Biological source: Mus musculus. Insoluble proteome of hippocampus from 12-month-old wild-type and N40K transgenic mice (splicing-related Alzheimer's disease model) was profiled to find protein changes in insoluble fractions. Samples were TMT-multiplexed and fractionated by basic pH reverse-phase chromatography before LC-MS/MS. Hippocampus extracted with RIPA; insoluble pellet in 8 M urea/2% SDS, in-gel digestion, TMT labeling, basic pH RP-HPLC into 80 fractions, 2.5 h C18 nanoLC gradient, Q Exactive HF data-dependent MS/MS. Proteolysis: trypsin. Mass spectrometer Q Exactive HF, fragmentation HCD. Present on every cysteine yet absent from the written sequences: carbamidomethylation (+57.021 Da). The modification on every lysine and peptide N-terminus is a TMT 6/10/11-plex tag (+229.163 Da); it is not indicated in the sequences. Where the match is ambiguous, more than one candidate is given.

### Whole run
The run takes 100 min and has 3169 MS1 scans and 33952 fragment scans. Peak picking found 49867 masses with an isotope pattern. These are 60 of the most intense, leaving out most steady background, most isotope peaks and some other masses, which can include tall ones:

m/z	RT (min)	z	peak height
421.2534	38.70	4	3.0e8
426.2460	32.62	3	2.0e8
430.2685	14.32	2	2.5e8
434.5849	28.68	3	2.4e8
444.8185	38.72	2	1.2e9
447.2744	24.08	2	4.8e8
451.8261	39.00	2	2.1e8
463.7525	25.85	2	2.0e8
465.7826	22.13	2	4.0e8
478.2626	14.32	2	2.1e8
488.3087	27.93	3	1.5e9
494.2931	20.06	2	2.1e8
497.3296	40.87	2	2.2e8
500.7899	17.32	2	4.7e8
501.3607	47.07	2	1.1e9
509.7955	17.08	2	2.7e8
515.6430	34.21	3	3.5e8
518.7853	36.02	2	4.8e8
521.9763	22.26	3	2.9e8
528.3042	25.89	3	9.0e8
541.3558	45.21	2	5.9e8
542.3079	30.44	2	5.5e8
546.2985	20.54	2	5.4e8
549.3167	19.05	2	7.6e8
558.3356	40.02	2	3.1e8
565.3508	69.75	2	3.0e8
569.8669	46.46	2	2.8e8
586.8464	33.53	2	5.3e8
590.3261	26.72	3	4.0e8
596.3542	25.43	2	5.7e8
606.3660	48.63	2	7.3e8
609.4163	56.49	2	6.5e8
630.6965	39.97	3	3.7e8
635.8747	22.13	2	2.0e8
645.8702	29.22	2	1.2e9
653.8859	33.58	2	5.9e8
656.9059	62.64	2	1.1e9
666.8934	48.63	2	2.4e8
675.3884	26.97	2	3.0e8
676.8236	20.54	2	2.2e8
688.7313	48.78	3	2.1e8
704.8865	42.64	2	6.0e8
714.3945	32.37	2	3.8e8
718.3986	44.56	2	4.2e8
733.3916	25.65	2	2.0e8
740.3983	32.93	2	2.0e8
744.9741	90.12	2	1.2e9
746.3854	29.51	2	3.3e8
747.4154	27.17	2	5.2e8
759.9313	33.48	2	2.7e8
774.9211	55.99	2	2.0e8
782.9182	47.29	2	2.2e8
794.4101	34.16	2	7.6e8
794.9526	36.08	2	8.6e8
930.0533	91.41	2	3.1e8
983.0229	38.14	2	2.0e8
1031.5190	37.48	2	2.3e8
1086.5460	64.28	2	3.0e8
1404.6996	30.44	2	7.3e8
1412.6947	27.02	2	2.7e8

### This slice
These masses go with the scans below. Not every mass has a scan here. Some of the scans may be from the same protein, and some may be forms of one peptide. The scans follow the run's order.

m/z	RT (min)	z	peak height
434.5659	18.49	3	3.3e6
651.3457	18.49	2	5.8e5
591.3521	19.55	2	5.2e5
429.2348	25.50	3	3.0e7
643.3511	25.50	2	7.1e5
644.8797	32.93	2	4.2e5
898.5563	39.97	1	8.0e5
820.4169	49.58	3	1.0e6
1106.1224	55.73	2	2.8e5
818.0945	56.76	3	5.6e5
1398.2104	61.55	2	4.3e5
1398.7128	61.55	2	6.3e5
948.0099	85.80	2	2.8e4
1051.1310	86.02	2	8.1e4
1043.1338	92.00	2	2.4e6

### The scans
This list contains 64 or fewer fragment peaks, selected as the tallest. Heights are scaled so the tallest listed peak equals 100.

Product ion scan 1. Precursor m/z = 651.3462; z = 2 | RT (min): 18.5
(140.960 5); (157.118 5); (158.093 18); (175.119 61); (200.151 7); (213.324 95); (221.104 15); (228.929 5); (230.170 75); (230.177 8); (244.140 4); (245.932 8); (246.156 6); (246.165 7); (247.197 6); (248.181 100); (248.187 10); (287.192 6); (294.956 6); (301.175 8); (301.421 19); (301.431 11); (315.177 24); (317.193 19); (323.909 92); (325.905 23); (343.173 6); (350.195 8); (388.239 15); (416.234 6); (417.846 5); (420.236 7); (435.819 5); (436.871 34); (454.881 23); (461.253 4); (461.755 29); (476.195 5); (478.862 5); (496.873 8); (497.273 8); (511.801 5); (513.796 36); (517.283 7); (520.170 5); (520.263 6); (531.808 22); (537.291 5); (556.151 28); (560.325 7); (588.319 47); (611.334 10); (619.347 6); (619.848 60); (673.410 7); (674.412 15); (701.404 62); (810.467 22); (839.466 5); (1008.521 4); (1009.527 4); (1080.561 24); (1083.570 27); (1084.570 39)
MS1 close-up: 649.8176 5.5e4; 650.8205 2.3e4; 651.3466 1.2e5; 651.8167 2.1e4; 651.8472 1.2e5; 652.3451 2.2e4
Identified fragments: 175.119 y1 +R; 246.156 y2 +A; 317.193 y3 +A; 287.192 b1 +G; 416.234 b2 +E; 517.283 b3 +T; 588.319 b4 +A; 701.404 b5 +L; 158.093 y1-NH3; 537.291 y5-CH4SO; 388.239 a2; 560.325 a4; 673.410 a5; 619.347 precursor-CH4SO^2; 230.170 cleaved tag
Peptide matches:
#1 GETALHM[Oxidation]AAR [99%]
Source protein: Ankyrin-2 (Ank2, Q8C8R3) (or a close relative)

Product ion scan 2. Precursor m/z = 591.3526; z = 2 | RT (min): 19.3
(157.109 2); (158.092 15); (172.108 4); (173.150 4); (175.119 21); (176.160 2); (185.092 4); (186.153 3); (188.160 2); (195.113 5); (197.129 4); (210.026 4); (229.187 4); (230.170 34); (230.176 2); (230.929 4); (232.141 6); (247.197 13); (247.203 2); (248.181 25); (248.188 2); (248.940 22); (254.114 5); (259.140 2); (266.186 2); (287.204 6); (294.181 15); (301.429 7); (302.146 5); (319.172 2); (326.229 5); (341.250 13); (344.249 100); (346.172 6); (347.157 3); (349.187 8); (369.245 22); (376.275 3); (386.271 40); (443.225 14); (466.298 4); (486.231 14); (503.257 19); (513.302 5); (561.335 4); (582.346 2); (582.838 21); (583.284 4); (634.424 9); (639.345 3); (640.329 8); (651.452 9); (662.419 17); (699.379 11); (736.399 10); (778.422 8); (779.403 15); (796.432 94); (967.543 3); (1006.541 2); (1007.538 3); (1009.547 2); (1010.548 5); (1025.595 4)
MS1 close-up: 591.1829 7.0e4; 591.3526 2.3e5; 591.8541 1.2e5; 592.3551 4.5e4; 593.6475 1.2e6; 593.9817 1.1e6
Identified fragments: 175.119 y1 +R; 232.141 y2 +G; 319.172 y3 +S; 503.257 y5 +PS; 699.379 y7 +PV; 796.432 y8 +P; 386.271 b1 +R; 157.109 y1-H2O; 158.092 y1-NH3; 302.146 y3-NH3; 486.231 y5-NH3; 778.422 y8-H2O; 779.403 y8-NH3; 466.298 b2-NH3; 662.419 b4-NH3; 582.346 precursor-H2O^2; 582.838 precursor-NH3^2; 185.092 int(PS); 195.113 int(PP); 197.129 int(PV); 294.181 int(PPV); 230.170 cleaved tag
Peptide matches:
#1 RPPVPSSGR [99%]
Source protein: Ankyrin-2 (Ank2, Q8C8R3)

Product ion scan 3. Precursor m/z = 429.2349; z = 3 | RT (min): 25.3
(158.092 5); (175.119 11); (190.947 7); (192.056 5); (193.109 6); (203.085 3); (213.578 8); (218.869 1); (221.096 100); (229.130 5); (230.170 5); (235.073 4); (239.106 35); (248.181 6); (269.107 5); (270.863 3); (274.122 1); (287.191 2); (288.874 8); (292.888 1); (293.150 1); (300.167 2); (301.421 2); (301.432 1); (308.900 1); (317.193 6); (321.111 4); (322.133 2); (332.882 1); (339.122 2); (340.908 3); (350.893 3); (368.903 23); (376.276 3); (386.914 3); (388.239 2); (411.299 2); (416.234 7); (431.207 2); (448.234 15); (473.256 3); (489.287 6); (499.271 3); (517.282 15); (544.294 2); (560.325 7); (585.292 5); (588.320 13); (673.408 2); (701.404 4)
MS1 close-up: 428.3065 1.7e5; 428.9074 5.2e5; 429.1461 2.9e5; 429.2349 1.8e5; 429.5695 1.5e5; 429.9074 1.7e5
Compared with scan 1, this peptide measures about 15.99 Da lighter. The peaks in common include scan 1's b1, b2, b3, b4, b5, y1 and y3.
Identified fragments: 175.119 y1 +R; 317.193 y3 +AA; 448.234 y4 +M; 585.292 y5 +H; 293.150 y5^2; 287.191 b1 +G; 416.234 b2 +E; 517.282 b3 +T; 588.320 b4 +A; 701.404 b5 +L; 158.092 y1-NH3; 229.130 y2-NH3; 300.167 y3-NH3; 431.207 y4-NH3; 499.271 b3-H2O; 388.239 a2; 489.287 a3; 560.325 a4; 673.408 a5; 274.122 int(MAA); 230.170 cleaved tag
Peptide matches:
#1 GETALHMAAR [99%]
Source protein: Ankyrin-2 (Ank2, Q8C8R3) (or a close relative)

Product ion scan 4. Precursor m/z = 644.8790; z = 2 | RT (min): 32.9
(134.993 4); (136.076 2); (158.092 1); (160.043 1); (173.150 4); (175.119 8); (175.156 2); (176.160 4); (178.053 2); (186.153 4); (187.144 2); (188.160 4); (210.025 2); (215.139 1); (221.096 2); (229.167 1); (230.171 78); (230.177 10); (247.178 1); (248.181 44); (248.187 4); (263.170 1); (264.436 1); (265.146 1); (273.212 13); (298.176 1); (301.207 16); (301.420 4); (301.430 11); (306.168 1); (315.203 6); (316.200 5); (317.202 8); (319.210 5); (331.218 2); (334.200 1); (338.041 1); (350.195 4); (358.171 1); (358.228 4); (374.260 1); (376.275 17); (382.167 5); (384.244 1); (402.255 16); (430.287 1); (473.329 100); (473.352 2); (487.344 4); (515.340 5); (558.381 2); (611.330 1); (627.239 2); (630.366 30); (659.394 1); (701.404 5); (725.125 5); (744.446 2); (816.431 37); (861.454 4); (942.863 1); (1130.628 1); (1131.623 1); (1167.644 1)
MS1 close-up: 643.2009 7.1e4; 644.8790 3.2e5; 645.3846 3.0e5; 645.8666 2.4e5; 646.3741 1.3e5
Identified fragments: 376.275 y1 +K; 473.329 y2 +P; 659.394 y4 +AD; 301.207 b1 +A; 402.255 b2 +T; 515.340 b3 +L; 630.366 b4 +D; 701.404 b5 +A; 816.431 b6 +D; 384.244 b2-H2O; 273.212 a1; 374.260 a2; 487.344 a3; 187.144 int(TL-CO); 215.139 int(TL); 230.171 cleaved tag
Peptide matches:
#1 ATLDADPK [99%]
Source protein: Arf-GAP with Rho-GAP domain, ANK repeat and PH domain-containing protein 2 (Arap2, Q8BZ05)

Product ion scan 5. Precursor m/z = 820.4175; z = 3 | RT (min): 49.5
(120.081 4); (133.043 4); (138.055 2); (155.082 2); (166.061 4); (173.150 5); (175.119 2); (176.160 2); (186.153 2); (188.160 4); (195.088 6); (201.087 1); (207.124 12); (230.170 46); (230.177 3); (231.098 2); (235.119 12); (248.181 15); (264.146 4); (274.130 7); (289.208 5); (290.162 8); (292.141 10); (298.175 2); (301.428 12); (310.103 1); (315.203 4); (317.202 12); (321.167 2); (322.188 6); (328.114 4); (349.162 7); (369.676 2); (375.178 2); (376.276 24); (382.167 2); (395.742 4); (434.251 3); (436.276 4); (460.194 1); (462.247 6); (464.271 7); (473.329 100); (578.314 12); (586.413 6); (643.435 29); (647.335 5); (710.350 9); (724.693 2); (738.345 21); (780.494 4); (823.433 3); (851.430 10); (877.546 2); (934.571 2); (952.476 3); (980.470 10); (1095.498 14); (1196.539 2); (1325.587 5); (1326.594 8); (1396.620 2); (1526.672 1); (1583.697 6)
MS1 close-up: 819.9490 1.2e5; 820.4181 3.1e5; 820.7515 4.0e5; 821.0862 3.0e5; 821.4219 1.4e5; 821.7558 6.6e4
Identified fragments: 376.276 y1 +K; 473.329 y2 +P; 586.413 y3 +L; 643.435 y4 +G; 780.494 y5 +H; 877.546 y6 +P; 934.571 y7 +G; 317.202 b1 +S; 464.271 b2 +F; 578.314 b3 +N; 738.345 b4 +C; 851.430 b5 +L; 980.470 b6 +E; 1095.498 b7 +D; 1196.539 b8 +T; 1325.587 b9 +E; 1396.620 b10 +A; 289.208 a1; 436.276 a2; 710.350 a4; 823.433 a5; 952.476 a6; 155.082 int(GP); 195.088 int(HG); 201.087 int(EA); 207.124 int(PH-CO); 231.098 int(TE); 235.119 int(PH); 292.141 int(GPH); 349.162 int(GPHG); 120.081 Imm-F; 133.043 Imm-C(cam); 230.170 cleaved tag
Peptide matches:
#1 SFNCLEDTEAEGPHGLPK [99%]
Source protein: Arf-GAP with Rho-GAP domain, ANK repeat and PH domain-containing protein 2 (Arap2, Q8BZ05)

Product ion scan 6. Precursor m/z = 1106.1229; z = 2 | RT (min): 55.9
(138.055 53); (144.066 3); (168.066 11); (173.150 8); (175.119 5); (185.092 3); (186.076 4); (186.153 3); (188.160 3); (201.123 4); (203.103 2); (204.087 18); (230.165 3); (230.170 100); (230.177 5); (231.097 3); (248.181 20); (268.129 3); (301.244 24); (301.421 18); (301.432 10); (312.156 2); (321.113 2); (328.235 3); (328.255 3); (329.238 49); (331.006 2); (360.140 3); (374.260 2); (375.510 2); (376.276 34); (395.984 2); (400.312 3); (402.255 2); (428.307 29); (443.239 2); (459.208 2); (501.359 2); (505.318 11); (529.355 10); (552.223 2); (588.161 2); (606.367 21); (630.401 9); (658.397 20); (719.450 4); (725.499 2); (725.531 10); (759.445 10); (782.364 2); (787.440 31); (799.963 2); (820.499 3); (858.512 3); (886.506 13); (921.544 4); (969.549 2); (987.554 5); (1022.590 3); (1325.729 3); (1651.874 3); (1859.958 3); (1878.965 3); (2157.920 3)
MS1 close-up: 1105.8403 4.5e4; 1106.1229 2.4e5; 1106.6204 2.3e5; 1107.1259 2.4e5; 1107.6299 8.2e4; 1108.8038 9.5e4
Identified fragments: 376.276 y1 +K; 505.318 y2 +E; 606.367 y3 +T; 719.450 y4 +I; 820.499 y5 +T; 921.544 y6 +T; 1022.590 y7 +T; 1325.729 y10 +TTT; 329.238 b1 +V; 428.307 b2 +V; 529.355 b3 +T; 658.397 b4 +E; 787.440 b5 +E; 886.506 b6 +V; 987.554 b7 +T; 969.549 b7-H2O; 301.244 a1; 400.312 a2; 501.359 a3; 630.401 a4; 759.445 a5; 858.512 a6; 185.092 int(TT-H2O); 201.123 int(VT); 203.103 int(TT); 231.097 int(TE); 360.140 int(TEE); 459.208 int(VTEE); 230.170 cleaved tag
Peptide matches:
#1 VVTEEVTTTTTTITEK [99%]
Source protein: Ankyrin-2 (Ank2, Q8C8R3)

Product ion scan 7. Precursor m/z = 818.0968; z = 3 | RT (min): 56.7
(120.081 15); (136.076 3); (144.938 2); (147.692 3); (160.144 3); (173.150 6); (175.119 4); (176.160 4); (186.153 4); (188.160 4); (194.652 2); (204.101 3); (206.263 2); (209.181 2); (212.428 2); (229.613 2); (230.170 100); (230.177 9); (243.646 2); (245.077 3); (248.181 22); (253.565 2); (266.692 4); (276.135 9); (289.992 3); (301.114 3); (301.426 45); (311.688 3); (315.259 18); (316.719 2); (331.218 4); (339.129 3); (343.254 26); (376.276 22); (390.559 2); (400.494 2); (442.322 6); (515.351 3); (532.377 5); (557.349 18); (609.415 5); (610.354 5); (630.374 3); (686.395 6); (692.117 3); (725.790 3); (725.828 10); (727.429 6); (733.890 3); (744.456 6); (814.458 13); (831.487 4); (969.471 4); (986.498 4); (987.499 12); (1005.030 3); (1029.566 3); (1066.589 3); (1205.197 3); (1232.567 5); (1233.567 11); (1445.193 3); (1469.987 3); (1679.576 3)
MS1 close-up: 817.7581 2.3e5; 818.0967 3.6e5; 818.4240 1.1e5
Identified fragments: 376.276 y1 +K; 532.377 y2 +R; 266.692 y2^2; 744.456 y4 +PD; 831.487 y5 +S; 610.354 y8^2 +FQI; 343.254 b1 +I; 442.322 b2 +V; 557.349 b3 +D; 686.395 b4 +E; 814.458 b5 +Q; 986.498 b7 +GD; 1232.567 b9 +MD; 515.351 y2-NH3; 630.374 y3-NH3; 727.429 y4-NH3; 969.471 b7-NH3; 315.259 a1; 301.114 int(QGD); 120.081 Imm-F; 230.170 cleaved tag; 987.499 b7 isotope; 1233.567 b9 isotope
Peptide matches:
#1 IVDEQGDMDFQISPDRK isolated at M+1 [99%]
Source protein: Ankyrin-2 (Ank2, Q8C8R3)

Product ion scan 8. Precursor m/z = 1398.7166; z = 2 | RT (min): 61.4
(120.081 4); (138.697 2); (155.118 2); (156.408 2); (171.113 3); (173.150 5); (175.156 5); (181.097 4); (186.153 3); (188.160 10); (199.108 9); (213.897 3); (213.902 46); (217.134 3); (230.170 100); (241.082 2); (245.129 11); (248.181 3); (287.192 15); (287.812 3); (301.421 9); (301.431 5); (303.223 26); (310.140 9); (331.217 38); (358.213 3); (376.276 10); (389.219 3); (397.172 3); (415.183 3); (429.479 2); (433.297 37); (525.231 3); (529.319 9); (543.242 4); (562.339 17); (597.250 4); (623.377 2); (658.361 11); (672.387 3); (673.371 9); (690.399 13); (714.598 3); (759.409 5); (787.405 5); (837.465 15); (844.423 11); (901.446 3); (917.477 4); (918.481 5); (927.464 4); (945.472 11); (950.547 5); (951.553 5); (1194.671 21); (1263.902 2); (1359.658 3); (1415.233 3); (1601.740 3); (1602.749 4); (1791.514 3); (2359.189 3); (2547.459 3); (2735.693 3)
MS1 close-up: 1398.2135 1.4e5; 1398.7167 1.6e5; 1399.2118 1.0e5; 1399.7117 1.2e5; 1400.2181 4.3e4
Identified fragments: 376.276 y1 +K; 433.297 y2 +G; 562.339 y3 +E; 690.399 y4 +Q; 837.465 y5 +F; 950.547 y6 +L; 1194.671 y8 +PF; 331.217 b1 +T; 529.319 b3 +PT; 658.361 b4 +E; 787.405 b5 +E; 844.423 b6 +G; 945.472 b7 +T; 1359.658 b11; 1601.740 b13 +QN; 672.387 y4-H2O; 673.371 y4-NH3; 927.464 b7-H2O; 303.223 a1; 759.409 a5; 917.477 a7; 171.113 int(PT-CO); 181.097 int(PT-H2O); 199.108 int(PT); 217.134 int(PF-CO); 245.129 int(PF); 358.213 int(PFL); 389.219 int(LFQ); 415.183 int(PTSE); 543.242 int(PTSEQ); 120.081 Imm-F; 230.170 cleaved tag; 918.481 a7 isotope; 951.553 y6 isotope; 1602.749 b13 isotope
Peptide matches:
#1 TPTEEGTPTSEQNPFLFQEGK isolated at M+1 [98%]
Source protein: Ankyrin-2 (Ank2, Q8C8R3)

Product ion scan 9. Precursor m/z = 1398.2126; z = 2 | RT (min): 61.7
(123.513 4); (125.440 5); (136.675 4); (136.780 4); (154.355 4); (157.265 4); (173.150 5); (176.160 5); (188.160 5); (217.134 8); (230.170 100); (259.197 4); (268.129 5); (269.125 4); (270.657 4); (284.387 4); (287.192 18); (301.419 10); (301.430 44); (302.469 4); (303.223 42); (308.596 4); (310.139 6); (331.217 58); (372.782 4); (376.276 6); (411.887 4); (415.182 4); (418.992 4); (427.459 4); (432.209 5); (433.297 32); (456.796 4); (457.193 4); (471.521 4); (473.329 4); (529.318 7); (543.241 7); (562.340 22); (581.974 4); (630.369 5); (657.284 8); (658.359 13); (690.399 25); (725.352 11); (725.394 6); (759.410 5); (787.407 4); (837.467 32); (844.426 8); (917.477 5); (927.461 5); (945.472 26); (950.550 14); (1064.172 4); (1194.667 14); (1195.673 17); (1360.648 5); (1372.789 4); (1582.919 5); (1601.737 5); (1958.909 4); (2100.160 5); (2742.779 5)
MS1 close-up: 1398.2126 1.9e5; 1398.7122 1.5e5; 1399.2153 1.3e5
Identified fragments: 376.276 y1 +K; 433.297 y2 +G; 562.340 y3 +E; 690.399 y4 +Q; 837.467 y5 +F; 950.550 y6 +L; 1194.667 y8 +PF; 331.217 b1 +T; 529.318 b3 +PT; 658.359 b4 +E; 787.407 b5 +E; 844.426 b6 +G; 945.472 b7 +T; 1601.737 b13; 927.461 b7-H2O; 303.223 a1; 630.369 a4; 759.410 a5; 917.477 a7; 415.182 int(PTSE); 457.193 int(PTEE); 543.241 int(PTSEQ); 657.284 int(PTSEQN); 230.170 cleaved tag; 1195.673 y8 isotope
Peptide matches:
#1 TPTEEGTPTSEQNPFLFQEGK [99%]
Source protein: Ankyrin-2 (Ank2, Q8C8R3)

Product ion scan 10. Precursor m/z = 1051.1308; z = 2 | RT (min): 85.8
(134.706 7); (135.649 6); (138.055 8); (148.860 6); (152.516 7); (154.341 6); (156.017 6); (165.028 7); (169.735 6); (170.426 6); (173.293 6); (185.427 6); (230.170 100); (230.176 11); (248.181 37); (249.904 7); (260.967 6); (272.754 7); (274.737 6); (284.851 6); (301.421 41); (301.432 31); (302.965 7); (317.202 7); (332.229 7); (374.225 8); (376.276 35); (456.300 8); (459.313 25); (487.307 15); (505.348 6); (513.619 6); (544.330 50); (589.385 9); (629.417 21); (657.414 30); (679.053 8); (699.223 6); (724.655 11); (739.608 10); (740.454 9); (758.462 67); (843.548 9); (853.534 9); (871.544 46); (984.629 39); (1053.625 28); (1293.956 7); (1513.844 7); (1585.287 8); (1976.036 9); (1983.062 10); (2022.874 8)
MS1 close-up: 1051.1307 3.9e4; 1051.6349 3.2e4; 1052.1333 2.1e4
Identified fragments: 376.276 y1 +K; 589.385 y3 +NV; 317.202 b1 +S; 374.225 b2 +G; 487.307 b3 +L; 544.330 b4 +G; 657.414 b5 +I; 758.462 b6 +T; 871.544 b7 +I; 984.629 b8 +I; 1053.625 y8-CH4SO; 740.454 b6-H2O; 853.534 b7-H2O; 459.313 a3; 629.417 a5; 843.548 a7; 230.170 cleaved tag
Peptide matches:
#1 SGLGITIIPM[Oxidation]NVANVK [99%]
Source protein: Arf-GAP with Rho-GAP domain, ANK repeat and PH domain-containing protein 2 (Arap2, Q8BZ05)

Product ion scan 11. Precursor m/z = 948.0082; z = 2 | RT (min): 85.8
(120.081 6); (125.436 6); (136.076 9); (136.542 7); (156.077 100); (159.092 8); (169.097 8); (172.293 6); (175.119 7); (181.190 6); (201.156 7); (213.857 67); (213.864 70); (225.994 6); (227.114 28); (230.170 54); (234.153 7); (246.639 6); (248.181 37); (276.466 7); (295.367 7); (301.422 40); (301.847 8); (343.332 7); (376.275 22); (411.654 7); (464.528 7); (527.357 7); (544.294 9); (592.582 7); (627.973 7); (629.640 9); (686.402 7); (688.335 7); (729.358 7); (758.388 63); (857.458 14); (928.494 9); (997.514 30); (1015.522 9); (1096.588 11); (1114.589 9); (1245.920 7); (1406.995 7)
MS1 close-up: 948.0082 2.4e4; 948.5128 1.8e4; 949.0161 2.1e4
Identified fragments: 156.077 y1 +H; 227.114 y2 +A; 544.294 b3 +EGQ; 758.388 b5 +VD; 857.458 b6 +V; 928.494 b7 +A; 1015.522 b8 +S; 1114.589 b9 +V; 997.514 b8-H2O; 1096.588 b9-H2O; 230.170 cleaved tag
Peptide matches:
#1 EGQVDVASVLLEAGAAH [99%]
Source protein: Ankyrin-2 (Ank2, Q8C8R3)

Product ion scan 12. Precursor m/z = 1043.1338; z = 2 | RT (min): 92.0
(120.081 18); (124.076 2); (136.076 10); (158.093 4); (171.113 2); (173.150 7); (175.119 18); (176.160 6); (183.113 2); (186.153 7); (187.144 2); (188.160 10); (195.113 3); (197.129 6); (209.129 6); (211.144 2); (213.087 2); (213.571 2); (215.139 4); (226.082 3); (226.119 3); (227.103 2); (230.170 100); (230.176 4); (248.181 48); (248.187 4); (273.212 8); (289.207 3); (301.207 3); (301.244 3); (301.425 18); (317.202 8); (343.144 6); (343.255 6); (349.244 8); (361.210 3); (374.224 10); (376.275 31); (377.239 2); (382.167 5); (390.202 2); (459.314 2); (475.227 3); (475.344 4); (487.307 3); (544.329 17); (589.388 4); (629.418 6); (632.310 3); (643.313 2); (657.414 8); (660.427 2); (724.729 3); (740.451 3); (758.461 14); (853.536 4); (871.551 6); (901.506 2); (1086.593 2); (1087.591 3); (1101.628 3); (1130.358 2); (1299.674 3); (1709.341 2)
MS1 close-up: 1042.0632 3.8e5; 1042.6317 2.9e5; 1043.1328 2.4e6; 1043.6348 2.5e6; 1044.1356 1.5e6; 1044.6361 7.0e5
Compared with scan 10, this peptide measures about 15.99 Da lighter. Shared peaks include scan 10's b2, b3, b4, b5, b6, b7, y1 and y3.
Identified fragments: 376.275 y1 +K; 475.344 y2 +V; 589.388 y3 +N; 660.427 y4 +A; 1101.628 y8; 317.202 b1 +S; 374.224 b2 +G; 487.307 b3 +L; 544.329 b4 +G; 657.414 b5 +I; 758.461 b6 +T; 871.551 b7 +I; 740.451 b6-H2O; 853.536 b7-H2O; 289.207 a1; 459.314 a3; 629.418 a5; 343.144 int(PMN); 230.170 cleaved tag
Peptide matches:
#1 SGLGITIIPMNVANVK [99%]
Source protein: Arf-GAP with Rho-GAP domain, ANK repeat and PH domain-containing protein 2 (Arap2, Q8BZ05)

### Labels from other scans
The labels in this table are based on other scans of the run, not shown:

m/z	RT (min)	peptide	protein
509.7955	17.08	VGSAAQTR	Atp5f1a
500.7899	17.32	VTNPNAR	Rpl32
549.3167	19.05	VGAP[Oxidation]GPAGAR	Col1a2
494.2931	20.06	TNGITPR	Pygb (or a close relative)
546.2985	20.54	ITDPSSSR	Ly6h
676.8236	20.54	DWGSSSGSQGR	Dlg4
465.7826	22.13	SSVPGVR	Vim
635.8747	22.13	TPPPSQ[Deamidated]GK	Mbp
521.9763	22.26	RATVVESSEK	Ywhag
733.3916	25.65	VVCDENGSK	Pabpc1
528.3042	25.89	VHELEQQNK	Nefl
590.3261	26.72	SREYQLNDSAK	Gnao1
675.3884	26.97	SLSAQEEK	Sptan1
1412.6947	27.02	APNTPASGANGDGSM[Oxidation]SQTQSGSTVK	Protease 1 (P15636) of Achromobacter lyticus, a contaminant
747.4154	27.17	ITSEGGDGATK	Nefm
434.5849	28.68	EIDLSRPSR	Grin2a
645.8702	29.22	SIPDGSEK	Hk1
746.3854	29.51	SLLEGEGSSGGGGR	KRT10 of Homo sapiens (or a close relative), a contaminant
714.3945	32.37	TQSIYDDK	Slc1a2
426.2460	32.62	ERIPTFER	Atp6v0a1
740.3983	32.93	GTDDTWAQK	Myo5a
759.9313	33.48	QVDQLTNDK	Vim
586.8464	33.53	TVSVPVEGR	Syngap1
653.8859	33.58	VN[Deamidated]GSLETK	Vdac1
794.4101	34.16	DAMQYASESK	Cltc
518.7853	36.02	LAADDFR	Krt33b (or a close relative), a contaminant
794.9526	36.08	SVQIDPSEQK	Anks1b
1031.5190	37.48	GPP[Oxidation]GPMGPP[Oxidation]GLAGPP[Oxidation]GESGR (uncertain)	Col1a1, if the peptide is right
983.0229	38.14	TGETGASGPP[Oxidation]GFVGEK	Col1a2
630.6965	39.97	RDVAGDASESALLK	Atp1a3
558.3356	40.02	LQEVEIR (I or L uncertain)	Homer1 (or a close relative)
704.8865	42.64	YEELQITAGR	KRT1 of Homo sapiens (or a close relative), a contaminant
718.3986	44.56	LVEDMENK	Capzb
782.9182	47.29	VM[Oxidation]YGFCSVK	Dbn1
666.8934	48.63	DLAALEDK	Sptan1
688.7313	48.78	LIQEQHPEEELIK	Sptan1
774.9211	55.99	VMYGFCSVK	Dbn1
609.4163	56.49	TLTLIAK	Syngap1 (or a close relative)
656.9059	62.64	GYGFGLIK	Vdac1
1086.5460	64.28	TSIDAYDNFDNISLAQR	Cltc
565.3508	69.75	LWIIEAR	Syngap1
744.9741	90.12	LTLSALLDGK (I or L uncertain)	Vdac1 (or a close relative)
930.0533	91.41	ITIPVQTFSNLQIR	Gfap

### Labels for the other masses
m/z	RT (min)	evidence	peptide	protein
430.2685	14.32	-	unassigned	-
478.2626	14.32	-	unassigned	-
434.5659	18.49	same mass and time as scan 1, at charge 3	GETALHM[Oxidation]AAR	Ank2 (or a close relative)
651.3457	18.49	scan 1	GETALHM[Oxidation]AAR	Ank2 (or a close relative)
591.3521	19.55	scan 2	RPPVPSSGR	Ank2
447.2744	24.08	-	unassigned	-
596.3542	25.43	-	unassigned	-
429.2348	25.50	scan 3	GETALHMAAR	Ank2 (or a close relative)
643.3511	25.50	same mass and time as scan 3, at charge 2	GETALHMAAR	Ank2 (or a close relative)
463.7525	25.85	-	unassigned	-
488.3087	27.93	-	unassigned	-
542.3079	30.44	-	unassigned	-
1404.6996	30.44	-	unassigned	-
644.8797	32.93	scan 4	ATLDADPK	Arap2
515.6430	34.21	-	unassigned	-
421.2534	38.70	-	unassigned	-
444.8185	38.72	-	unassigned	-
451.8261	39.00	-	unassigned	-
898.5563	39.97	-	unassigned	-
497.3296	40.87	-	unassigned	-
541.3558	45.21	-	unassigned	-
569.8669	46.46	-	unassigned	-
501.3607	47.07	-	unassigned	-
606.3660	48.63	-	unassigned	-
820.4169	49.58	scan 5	SFNCLEDTEAEGPHGLPK	Arap2
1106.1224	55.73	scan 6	VVTEEVTTTTTTITEK	Ank2
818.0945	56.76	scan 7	IVDEQGDMDFQISPDRK isolated at M+1	Ank2
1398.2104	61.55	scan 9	TPTEEGTPTSEQNPFLFQEGK	Ank2
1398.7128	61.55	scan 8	TPTEEGTPTSEQNPFLFQEGK isolated at M+1	Ank2
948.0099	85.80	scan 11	EGQVDVASVLLEAGAAH	Ank2
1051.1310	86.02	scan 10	SGLGITIIPM[Oxidation]NVANVK	Arap2
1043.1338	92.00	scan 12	SGLGITIIPMNVANVK	Arap2

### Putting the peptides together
- Scans 1, 2, 3, 6, 7, 8, 9 and 11: 6 peptides of Ankyrin-2 (Ank2, Q8C8R3). These scans cover residues 464-473, 540-556, 815-830, 1873-1881, 2078-2094 and 3044-3064 of its 3898 residues. 1 of the peptides could also come from a close relative.
- Scans 4, 5, 10 and 12: 3 peptides of Arf-GAP with Rho-GAP domain, ANK repeat and PH domain-containing protein 2 (Arap2, Q8BZ05). These scans cover residues 621-636, 1627-1644 and 1662-1669 of its 1703 residues.